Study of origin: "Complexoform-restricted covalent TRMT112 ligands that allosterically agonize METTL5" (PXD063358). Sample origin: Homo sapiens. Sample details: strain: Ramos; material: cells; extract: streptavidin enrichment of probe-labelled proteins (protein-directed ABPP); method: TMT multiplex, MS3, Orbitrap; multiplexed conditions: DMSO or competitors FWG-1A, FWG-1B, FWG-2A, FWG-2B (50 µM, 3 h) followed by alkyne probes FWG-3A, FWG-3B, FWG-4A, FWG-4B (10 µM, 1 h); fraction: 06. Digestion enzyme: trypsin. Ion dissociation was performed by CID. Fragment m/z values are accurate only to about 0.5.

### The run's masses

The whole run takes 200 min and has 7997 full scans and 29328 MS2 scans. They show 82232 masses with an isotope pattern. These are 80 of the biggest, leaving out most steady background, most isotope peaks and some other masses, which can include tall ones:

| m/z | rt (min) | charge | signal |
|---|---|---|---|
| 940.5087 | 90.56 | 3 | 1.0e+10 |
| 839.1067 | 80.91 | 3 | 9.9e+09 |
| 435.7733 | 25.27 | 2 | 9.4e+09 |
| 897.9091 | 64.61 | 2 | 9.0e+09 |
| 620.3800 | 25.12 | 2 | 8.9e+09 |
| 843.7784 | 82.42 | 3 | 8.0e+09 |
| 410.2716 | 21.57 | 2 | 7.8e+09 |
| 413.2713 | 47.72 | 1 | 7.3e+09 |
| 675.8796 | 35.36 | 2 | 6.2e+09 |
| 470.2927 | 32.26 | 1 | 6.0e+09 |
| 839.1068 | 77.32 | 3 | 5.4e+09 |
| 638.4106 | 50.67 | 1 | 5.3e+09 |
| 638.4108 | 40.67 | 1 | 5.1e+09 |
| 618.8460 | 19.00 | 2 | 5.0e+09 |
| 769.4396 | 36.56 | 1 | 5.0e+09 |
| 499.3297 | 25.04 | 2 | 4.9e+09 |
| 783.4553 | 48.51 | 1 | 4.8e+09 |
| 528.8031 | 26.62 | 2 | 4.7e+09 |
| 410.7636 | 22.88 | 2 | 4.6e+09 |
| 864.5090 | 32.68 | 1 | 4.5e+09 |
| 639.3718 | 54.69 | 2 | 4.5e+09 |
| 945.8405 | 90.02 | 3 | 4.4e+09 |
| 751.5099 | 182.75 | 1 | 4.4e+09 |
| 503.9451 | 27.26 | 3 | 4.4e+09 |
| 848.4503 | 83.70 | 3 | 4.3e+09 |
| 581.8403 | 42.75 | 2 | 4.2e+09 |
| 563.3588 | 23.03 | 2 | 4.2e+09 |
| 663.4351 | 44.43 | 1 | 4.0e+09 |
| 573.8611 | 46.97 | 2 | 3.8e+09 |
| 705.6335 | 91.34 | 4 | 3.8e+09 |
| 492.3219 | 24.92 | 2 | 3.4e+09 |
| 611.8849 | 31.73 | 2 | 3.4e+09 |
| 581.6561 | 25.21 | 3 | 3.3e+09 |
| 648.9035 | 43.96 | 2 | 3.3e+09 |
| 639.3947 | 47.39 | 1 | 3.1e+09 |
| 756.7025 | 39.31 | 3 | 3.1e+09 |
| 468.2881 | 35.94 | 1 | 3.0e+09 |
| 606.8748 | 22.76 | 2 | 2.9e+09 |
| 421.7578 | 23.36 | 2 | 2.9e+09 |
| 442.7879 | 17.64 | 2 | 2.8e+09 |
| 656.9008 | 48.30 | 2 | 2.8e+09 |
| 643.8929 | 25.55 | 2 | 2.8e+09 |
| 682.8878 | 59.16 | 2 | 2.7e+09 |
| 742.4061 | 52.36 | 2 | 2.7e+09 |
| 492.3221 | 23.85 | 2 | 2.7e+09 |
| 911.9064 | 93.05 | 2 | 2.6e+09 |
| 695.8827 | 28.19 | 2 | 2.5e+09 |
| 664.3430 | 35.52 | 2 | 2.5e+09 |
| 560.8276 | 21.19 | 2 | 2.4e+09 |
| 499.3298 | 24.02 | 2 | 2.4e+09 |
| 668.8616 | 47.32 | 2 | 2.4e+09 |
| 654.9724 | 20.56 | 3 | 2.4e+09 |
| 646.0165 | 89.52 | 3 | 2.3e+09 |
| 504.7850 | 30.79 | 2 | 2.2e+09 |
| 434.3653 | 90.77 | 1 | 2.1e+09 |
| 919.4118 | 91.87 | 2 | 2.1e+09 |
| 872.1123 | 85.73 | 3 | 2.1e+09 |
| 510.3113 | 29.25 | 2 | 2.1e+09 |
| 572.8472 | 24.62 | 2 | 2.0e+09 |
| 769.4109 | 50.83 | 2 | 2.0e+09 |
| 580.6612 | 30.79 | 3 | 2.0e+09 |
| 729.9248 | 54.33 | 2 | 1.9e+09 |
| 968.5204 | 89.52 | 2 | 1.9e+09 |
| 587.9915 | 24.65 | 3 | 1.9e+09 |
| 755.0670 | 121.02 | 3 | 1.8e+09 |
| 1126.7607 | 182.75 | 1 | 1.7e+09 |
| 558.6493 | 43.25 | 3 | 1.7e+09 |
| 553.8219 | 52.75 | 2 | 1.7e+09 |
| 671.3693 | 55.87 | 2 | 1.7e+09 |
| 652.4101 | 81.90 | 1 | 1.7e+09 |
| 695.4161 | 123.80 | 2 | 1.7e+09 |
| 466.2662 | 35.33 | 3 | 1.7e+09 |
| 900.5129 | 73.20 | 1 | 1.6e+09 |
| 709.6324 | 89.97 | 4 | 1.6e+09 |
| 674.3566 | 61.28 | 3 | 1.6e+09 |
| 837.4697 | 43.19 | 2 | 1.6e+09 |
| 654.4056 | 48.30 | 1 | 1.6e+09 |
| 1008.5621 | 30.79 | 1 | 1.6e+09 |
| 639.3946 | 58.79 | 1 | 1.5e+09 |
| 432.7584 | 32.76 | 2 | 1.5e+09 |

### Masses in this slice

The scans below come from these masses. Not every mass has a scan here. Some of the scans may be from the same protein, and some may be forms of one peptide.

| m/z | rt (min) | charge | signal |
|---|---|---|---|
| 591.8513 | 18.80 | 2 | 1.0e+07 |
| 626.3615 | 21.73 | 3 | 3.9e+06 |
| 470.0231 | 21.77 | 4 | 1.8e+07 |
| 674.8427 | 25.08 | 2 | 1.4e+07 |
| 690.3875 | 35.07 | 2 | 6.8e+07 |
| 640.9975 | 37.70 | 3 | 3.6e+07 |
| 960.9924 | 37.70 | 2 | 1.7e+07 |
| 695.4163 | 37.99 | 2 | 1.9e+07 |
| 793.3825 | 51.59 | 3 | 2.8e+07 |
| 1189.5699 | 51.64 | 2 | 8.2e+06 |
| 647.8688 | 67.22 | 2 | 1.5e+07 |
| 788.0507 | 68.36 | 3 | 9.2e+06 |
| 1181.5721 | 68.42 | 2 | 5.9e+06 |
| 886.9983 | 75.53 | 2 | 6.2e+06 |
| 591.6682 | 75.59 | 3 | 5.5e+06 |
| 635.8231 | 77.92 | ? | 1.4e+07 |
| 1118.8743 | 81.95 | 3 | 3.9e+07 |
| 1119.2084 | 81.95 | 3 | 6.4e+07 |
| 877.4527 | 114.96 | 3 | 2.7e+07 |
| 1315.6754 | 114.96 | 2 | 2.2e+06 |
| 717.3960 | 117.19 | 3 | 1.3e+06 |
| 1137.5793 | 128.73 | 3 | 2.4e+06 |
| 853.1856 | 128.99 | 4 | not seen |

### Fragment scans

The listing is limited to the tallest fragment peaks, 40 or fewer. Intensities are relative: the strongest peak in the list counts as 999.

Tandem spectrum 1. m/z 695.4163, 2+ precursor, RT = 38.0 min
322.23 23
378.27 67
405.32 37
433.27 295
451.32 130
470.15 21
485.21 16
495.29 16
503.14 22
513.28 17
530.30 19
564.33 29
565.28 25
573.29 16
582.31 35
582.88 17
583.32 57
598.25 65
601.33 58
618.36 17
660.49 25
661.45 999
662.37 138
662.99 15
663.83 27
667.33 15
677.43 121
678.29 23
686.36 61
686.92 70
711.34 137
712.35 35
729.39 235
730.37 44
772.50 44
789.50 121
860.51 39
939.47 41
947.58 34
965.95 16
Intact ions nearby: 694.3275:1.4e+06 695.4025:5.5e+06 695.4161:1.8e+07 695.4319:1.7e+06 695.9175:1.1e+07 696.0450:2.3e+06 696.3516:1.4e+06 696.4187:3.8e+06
Ions assigned:
451.32	y_1
564.33	y_2
661.45	y_3
789.50	y_4
860.51	y_5
947.58	y_6
582.31	y_8^2
530.30	b_5
601.33	b_6
729.39	b_7
939.47	b_9
433.27	y_1-H2O
772.50	y_4-NH3
583.32	b_6-H2O
711.34	b_7-H2O
686.36	precursor-H2O^2
662.37	y_3 isotope
730.37	b_7 isotope
Best hit: LLSESAQPLK(tmtpro) (secure, 99%)

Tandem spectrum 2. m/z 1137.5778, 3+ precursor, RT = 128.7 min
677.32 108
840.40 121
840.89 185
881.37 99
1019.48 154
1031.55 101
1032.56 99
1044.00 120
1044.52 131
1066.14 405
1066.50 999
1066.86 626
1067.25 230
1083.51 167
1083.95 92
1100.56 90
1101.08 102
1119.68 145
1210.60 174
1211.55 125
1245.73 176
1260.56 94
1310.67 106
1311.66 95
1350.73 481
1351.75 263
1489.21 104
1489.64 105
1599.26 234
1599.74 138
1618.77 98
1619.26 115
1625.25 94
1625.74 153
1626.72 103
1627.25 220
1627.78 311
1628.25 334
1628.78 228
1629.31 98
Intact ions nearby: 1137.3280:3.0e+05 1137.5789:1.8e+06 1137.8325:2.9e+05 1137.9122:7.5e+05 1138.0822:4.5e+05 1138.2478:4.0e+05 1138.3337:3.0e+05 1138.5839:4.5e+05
Ions assigned:
1031.55	y_10
840.40	y_15^2
1083.51	y_19^2
1260.56	y_23^2
1310.67	y_24^2
1489.21	y_27^2
677.32	b_3
1019.48	b_7
1245.73	b_9
1618.77	b_27^2
Best hit: (tmtpro)-ENEITGALLPC(cam)LDESRFENLGVSSLGER picked at isotope +1 (probable, 85%)

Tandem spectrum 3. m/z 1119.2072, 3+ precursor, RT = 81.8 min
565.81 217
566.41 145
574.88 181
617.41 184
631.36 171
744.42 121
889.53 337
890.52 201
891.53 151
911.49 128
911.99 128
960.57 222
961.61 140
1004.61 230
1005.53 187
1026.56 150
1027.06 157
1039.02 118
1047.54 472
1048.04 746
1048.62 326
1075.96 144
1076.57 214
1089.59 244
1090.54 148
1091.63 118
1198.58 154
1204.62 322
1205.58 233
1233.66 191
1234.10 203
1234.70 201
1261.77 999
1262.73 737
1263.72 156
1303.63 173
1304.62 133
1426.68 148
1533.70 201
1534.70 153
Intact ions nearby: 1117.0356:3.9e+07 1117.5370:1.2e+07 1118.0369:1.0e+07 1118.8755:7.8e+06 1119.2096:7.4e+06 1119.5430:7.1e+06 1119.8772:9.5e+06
Ions assigned:
617.41	y_6
889.53	y_9
960.57	y_10
1089.59	y_11
1204.62	y_12
1303.63	y_13
1533.70	y_15
1047.54	y_20^2
744.42	b_5
1004.61	b_7
574.88	b_9^2
1261.77	b_10
631.36	b_10^2
911.49	b_15^2
1026.56	b_17^2
1075.96	b_18^2
1233.66	b_21^2
1426.68	b_25^2
890.52	y_9 isotope
961.61	y_10 isotope
1005.53	b_7 isotope
1090.54	y_11 isotope
1205.58	y_12 isotope
1262.73	b_10 isotope
1304.62	y_13 isotope
1534.70	y_15 isotope
Best hit: (tmtpro)-SGAHSFISGLPQGYDTEVDEAGSQLSGGQR picked at isotope +1 (favoured, 75%) / (tmtpro)-SGAHSFISGLPQ(deam)GYDTEVDEAGSQLSGGQR (outside chance, 10%)

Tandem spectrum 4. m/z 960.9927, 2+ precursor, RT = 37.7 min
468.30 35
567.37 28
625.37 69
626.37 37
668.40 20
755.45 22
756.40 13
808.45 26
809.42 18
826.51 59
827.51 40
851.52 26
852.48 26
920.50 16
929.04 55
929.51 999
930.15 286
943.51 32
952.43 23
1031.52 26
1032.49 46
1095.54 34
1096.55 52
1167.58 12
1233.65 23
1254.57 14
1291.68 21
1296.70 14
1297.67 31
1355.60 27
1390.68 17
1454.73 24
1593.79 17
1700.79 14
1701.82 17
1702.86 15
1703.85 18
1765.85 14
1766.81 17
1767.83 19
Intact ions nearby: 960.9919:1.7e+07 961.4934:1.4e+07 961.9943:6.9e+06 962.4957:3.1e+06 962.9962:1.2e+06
Ions assigned:
625.37	y_6
851.52	y_8
1095.54	y_10
468.30	b_1
567.37	b_2
668.40	b_3
755.45	b_4
826.51	b_5
1167.58	b_8
1296.70	b_9
808.45	b_5-H2O
626.37	y_6 isotope
756.40	b_4 isotope
827.51	b_5 isotope
Best hit: (tmtpro)-YVTSAPM(ox)PEPQAPGR (probable, 90%)

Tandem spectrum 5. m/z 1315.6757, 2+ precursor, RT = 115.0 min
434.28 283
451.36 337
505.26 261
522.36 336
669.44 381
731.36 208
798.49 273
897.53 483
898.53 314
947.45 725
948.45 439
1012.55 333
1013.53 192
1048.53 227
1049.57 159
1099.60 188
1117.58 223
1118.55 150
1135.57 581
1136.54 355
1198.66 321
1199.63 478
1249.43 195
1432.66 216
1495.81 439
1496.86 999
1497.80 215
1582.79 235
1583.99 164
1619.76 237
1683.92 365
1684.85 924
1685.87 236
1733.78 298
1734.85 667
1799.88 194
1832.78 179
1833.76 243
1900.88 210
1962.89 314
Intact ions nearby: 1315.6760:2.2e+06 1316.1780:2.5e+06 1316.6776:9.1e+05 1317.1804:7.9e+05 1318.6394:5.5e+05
Ions assigned:
451.36	y_1
522.36	y_2
669.44	y_3
798.49	y_4
897.53	y_5
1012.55	y_6
1198.66	y_7
1495.81	y_10
1582.79	y_11
1683.92	y_12
434.28	b_1
505.26	b_2
731.36	b_4
947.45	b_6
1048.53	b_7
1135.57	b_8
1432.66	b_11
1733.78	b_13
1832.78	b_14
1117.58	b_8-H2O
898.53	y_5 isotope
948.45	b_6 isotope
1013.53	y_6 isotope
1049.57	b_7 isotope
1118.55	b_8-H2O isotope
1136.54	b_8 isotope
1833.76	b_14 isotope
Best hit: (tmtpro)-EAPETDTSPSLWDVEFAK(tmtpro) (secure, 99%)

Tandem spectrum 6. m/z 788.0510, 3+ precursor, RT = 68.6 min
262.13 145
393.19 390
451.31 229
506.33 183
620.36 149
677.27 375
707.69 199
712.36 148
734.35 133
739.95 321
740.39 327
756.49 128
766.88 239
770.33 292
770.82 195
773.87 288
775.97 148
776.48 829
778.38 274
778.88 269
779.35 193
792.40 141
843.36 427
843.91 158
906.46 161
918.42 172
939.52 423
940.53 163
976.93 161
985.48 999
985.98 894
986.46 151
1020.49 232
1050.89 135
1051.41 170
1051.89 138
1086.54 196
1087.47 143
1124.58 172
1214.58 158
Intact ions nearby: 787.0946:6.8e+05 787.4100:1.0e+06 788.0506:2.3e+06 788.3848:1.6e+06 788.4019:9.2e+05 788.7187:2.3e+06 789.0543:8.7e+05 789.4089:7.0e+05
Ions assigned:
262.13	y_2
393.19	y_3
506.33	y_4
620.36	y_5
677.27	y_6
778.38	y_7
906.46	y_8
1020.49	y_9
712.36	y_12^2
792.40	b_4
939.52	b_5
1086.54	b_6
1214.58	b_7
843.36	b_11^2
985.48	b_14^2
1051.41	b_15^2
940.53	b_5 isotope
1087.47	b_6 isotope
Best hit: (tmtpro)-QETEFFQQNQTGNIMSR (secure, 99%)

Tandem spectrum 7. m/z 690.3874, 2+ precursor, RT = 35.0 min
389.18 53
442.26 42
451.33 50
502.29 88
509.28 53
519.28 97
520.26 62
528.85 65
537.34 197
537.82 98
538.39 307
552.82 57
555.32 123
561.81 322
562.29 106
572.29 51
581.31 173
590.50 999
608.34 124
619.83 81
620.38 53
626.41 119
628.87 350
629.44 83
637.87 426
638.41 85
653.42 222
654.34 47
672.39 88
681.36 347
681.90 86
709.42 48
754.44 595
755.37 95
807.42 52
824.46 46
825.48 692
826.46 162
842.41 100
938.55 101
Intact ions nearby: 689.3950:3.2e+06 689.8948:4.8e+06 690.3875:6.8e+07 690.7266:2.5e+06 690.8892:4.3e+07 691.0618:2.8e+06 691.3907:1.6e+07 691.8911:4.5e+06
Ions assigned:
538.39	y_2
653.42	y_3
754.44	y_4
825.48	y_5
938.55	y_6
561.81	y_8^2
590.50	y_9^2
442.26	b_5
555.32	b_6
626.41	b_7
842.41	b_9
807.42	y_5-H2O
552.82	y_8-H2O^2
537.34	b_6-H2O
608.34	b_7-H2O
709.42	b_8-H2O
824.46	b_9-H2O
637.87	b_10^2 or y_10-H2O^2
681.36	precursor-H2O^2
654.34	y_3 isotope
755.37	y_4 isotope
826.46	y_5 isotope
Best hit: SLGPSLATDK(tmtpro)S (secure, 99%)

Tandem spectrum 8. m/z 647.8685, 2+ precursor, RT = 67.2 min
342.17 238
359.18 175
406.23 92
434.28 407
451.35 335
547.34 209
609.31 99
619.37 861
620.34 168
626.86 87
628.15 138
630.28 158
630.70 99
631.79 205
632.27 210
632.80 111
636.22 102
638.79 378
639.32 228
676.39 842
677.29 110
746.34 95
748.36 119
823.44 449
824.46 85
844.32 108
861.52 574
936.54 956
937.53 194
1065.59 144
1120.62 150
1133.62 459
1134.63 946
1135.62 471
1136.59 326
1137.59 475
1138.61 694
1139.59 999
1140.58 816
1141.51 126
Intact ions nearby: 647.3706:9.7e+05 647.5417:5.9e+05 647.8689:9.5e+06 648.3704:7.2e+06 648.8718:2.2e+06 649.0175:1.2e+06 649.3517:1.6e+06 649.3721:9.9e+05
Ions assigned:
359.18	y_3
619.37	y_5
748.36	y_6
861.52	y_7
434.28	b_1
547.34	b_2
676.39	b_3
823.44	b_4
936.54	b_5
1120.62	b_7
342.17	y_3-NH3
406.23	a_1
638.79	precursor-H2O^2
620.34	y_5 isotope
677.29	b_3 isotope
824.46	b_4 isotope
937.53	b_5 isotope
Best hit: (tmtpro)-EIEFLPSR (secure, 99%)

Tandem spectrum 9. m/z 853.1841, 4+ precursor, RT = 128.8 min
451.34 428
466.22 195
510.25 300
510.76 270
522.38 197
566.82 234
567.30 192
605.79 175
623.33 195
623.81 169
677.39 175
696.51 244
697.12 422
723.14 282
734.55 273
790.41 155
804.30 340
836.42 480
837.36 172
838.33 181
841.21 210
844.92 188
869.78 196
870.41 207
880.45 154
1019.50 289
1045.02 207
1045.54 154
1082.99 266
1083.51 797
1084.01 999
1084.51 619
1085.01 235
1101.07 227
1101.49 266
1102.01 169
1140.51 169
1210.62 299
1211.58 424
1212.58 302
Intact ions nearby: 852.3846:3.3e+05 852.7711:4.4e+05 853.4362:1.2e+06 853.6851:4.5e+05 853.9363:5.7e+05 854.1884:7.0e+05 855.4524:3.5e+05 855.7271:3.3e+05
Ions assigned:
804.30	y_8
1083.51	y_19^2
677.39	b_3
790.41	b_4
1019.50	b_7
Best hit: (tmtpro)-ENEITGALLPC(cam)LDESRFENLGVSSLGER (uncertain, 60%)

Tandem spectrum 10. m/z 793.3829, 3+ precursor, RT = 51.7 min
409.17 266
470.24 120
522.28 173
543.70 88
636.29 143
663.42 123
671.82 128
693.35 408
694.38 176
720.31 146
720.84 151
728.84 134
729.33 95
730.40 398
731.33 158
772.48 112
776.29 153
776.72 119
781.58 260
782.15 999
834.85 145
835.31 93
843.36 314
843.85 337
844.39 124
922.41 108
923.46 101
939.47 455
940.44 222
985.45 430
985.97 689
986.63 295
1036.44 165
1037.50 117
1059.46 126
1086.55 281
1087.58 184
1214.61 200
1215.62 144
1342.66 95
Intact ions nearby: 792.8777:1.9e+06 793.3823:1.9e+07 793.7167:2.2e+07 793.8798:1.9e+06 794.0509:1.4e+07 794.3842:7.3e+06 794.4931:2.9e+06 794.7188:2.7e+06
Compared with scan 6, this peptide measures about 16.00 Da heavier. The peaks in common include scan 6's b_5, b_6, b_7, b_11^2 and b_14^2. Shifted by that mass, divided by the ion's charge: scan 6's b_15^2 to 1059.46, y_3 to 409.17, y_4 to 522.28, y_5 to 636.29, y_6 to 693.35.
Ions assigned:
409.17	y_3
522.28	y_4
636.29	y_5
693.35	y_6
922.41	y_8
1036.44	y_9
663.42	b_3
939.47	b_5
470.24	b_5^2
1086.55	b_6
1214.61	b_7
1342.66	b_8
671.82	b_8^2
728.84	b_9^2
843.85	b_11^2
985.97	b_14^2
1059.46	b_15^2
776.29	y_7-H2O
694.38	y_6 isotope
940.44	b_5 isotope
1037.50	y_9 isotope
1087.58	b_6 isotope
1215.62	b_7 isotope
Best hit: (tmtpro)-QETEFFQQNQTGNIM(ox)SR (secure, 99%)

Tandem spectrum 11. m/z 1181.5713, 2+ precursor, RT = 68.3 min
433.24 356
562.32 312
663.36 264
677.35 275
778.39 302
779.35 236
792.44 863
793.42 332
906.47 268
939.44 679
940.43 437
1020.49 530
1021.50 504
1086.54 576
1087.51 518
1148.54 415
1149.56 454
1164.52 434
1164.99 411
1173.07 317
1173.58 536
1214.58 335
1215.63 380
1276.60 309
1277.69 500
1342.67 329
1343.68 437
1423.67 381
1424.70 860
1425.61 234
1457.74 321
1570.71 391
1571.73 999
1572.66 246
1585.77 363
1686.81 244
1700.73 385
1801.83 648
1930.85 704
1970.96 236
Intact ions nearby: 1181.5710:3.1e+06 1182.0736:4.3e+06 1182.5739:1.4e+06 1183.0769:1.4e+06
Same neutral mass as scan 6, at another charge and at about the same time. The peaks in common include scan 6's b_4, b_5, b_6, b_7, y_6, y_7, y_8 and y_9.
Ions assigned:
677.35	y_6
778.39	y_7
906.47	y_8
1020.49	y_9
1148.54	y_10
1276.60	y_11
1423.67	y_12
1570.71	y_13
433.24	b_1
562.32	b_2
663.36	b_3
792.44	b_4
939.44	b_5
1086.54	b_6
1214.58	b_7
1342.67	b_8
793.42	b_4 isotope
940.43	b_5 isotope
Best hit: (tmtpro)-QETEFFQQNQTGNIMSR (secure, 99%)

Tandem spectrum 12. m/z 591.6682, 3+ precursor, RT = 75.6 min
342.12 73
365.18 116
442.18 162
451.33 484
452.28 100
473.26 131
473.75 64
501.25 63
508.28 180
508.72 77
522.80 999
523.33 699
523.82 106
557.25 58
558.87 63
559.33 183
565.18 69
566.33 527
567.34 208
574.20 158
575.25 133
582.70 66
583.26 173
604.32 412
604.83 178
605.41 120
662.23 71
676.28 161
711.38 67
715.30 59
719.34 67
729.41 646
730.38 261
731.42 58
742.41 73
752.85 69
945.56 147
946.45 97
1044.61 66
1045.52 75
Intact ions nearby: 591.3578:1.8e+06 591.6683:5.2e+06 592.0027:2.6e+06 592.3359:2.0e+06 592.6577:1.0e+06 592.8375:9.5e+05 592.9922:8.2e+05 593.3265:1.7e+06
Ions assigned:
451.33	y_1
566.33	y_2
729.41	y_3
365.18	y_3^2
945.56	b_6
473.26	b_6^2
1044.61	b_7
522.80	b_7^2
711.38	y_3-H2O
604.32	b_8^2 or b_3
452.28	y_1 isotope
567.34	y_2 isotope
730.38	y_3 isotope
946.45	b_6 isotope
Best hit: (tmtpro)-ISVPEDVYDK(tmtpro) (secure, 99%)

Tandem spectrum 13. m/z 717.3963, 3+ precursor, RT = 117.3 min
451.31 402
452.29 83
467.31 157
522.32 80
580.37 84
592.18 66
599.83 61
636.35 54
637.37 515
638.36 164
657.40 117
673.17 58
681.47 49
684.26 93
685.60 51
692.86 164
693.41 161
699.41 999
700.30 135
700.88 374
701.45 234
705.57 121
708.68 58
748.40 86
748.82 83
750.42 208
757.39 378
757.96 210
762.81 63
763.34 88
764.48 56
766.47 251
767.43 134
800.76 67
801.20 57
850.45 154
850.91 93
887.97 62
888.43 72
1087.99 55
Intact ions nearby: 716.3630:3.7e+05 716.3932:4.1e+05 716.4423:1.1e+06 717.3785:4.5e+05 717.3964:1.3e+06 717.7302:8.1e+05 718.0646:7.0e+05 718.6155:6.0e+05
Ions assigned:
451.31	y_1
766.47	y_3
599.83	y_4^2
657.40	y_5^2
700.88	y_6^2
887.97	y_9^2
750.42	b_6
692.86	b_9^2
850.45	b_11^2
637.37	b_5 or y_2
757.39	b_10^2 or y_7^2
452.29	y_1 isotope
767.43	y_3 isotope
Best hit: DFINFISDK(tmtpro)EWK(tmtpro) (secure, 99%)

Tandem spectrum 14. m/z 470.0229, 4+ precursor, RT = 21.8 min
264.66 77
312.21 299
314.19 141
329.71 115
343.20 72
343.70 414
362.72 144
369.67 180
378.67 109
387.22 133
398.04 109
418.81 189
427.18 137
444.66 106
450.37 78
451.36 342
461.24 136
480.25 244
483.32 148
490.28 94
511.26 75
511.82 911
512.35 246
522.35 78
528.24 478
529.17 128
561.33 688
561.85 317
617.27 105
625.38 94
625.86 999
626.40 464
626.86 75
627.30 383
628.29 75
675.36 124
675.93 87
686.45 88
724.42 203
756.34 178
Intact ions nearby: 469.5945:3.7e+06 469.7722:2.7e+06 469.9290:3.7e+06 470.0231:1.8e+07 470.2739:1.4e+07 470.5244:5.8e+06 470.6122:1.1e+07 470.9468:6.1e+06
Ions assigned:
312.21	y_2
427.18	y_3
528.24	y_4
264.66	y_4^2
314.19	y_5^2
756.34	y_6
378.67	y_6^2
418.81	b_2^2
483.32	b_3^2
511.82	b_4^2
561.33	b_5^2
625.86	b_6^2
675.36	b_7^2
511.26	y_4-NH3
529.17	y_4 isotope
Best hit: (tmtpro)-VK(tmtpro)EGVEVTDHR (secure, 99%)

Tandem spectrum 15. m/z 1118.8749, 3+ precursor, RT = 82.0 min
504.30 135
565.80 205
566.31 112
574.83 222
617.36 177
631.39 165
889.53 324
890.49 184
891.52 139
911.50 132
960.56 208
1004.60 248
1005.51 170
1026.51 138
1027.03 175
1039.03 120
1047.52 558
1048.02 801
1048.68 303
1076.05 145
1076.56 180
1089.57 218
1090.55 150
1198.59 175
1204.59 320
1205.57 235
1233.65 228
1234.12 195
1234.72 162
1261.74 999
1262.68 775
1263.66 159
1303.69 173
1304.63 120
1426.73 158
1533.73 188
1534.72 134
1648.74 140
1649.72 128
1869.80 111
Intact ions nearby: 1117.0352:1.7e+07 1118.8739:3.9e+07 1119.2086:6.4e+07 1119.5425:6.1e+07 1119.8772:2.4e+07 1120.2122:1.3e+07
Ions assigned:
504.30	y_5
617.36	y_6
889.53	y_9
960.56	y_10
1089.57	y_11
1204.59	y_12
1303.69	y_13
1533.73	y_15
1648.74	y_16
1047.52	y_20^2
1004.60	b_7
574.83	b_9^2
1261.74	b_10
631.39	b_10^2
911.50	b_15^2
1026.51	b_17^2
1076.05	b_18^2
1233.65	b_21^2
890.49	y_9 isotope
1005.51	b_7 isotope
1090.55	y_11 isotope
1205.57	y_12 isotope
1262.68	b_10 isotope
1304.63	y_13 isotope
1534.72	y_15 isotope
1649.72	y_16 isotope
Best hit: (tmtpro)-SGAHSFISGLPQGYDTEVDEAGSQLSGGQR (probable, 90%)

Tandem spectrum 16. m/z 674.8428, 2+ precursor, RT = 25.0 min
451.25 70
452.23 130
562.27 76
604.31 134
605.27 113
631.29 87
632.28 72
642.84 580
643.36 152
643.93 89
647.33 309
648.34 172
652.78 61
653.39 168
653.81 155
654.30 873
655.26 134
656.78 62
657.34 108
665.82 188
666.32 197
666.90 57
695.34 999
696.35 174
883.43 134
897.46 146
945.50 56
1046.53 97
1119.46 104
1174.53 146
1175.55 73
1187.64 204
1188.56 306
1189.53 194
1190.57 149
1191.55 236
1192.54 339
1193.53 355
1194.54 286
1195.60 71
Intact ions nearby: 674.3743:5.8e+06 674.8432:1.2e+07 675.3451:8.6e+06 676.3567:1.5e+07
Ions assigned:
695.34	y_5
897.46	y_7
452.23	b_1
654.30	b_3
883.43	b_5
1046.53	b_6
1174.53	b_7
665.82	precursor-H2O^2
655.26	b_3 isotope
696.35	y_5 isotope
1175.55	b_7 isotope
Best hit: (tmtpro)-FSDTQYQR (probable, 95%)

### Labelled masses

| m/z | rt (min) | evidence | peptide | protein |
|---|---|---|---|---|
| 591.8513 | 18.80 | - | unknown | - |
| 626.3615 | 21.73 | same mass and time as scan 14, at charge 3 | (tmtpro)-VK(tmtpro)EGVEVTDHR | ACACB |
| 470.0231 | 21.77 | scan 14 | (tmtpro)-VK(tmtpro)EGVEVTDHR | ACACB |
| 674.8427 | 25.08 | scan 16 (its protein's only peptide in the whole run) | (tmtpro)-FSDTQYQR | ATM (rests on one peptide) |
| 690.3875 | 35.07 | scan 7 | SLGPSLATDK(tmtpro)S | TMX1 |
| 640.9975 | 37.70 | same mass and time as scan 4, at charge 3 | (tmtpro)-YVTSAPM(ox)PEPQAPGR | IGHM (or a close relative) |
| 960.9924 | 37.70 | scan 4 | (tmtpro)-YVTSAPM(ox)PEPQAPGR | IGHM (or a close relative) |
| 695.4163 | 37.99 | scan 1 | LLSESAQPLK(tmtpro) | TMX1 |
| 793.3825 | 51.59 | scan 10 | (tmtpro)-QETEFFQQNQTGNIM(ox)SR | TAP1 |
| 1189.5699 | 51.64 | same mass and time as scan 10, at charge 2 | (tmtpro)-QETEFFQQNQTGNIM(ox)SR | TAP1 |
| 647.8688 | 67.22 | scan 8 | (tmtpro)-EIEFLPSR | ACACB |
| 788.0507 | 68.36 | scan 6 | (tmtpro)-QETEFFQQNQTGNIMSR | TAP1 |
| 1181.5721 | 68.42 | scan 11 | (tmtpro)-QETEFFQQNQTGNIMSR | TAP1 |
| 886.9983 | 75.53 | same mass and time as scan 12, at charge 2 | (tmtpro)-ISVPEDVYDK(tmtpro) | ACACB |
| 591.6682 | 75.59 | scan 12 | (tmtpro)-ISVPEDVYDK(tmtpro) | ACACB |
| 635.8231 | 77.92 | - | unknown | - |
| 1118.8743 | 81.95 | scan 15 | (tmtpro)-SGAHSFISGLPQGYDTEVDEAGSQLSGGQR | TAP1 |
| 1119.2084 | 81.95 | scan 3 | (tmtpro)-SGAHSFISGLPQGYDTEVDEAGSQLSGGQR picked at isotope +1 (uncertain) | TAP1 |
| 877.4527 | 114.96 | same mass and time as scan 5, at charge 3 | (tmtpro)-EAPETDTSPSLWDVEFAK(tmtpro) | MRPS31 |
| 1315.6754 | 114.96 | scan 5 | (tmtpro)-EAPETDTSPSLWDVEFAK(tmtpro) | MRPS31 |
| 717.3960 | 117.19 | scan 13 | DFINFISDK(tmtpro)EWK(tmtpro) | TMX1 |
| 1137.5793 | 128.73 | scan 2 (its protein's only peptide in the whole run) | (tmtpro)-ENEITGALLPC(cam)LDESRFENLGVSSLGER picked at isotope +1 | SAMHD1 (rests on one peptide) |
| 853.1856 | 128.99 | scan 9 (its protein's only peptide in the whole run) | (tmtpro)-ENEITGALLPC(cam)LDESRFENLGVSSLGER (uncertain) | SAMHD1, if the peptide is right (rests on one peptide) |

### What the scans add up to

- Scans 1, 7 and 13: 3 peptides of Thioredoxin-related transmembrane protein 1 (TMX1, Q9H3N1). These scans cover residues 122-133, 224-233 and 270-280 of its 280 residues.
- Scans 3, 6, 10, 11 and 15: 2 peptides of Antigen peptide transporter 1 (TAP1, Q03518). These scans cover residues 271-287 and 619-648 of its 748 residues.
- Scans 8, 12 and 14: 3 peptides of Acetyl-CoA carboxylase 2 (ACACB, O00763). These scans cover residues 422-431, 1529-1539 and 2033-2040 of its 2458 residues.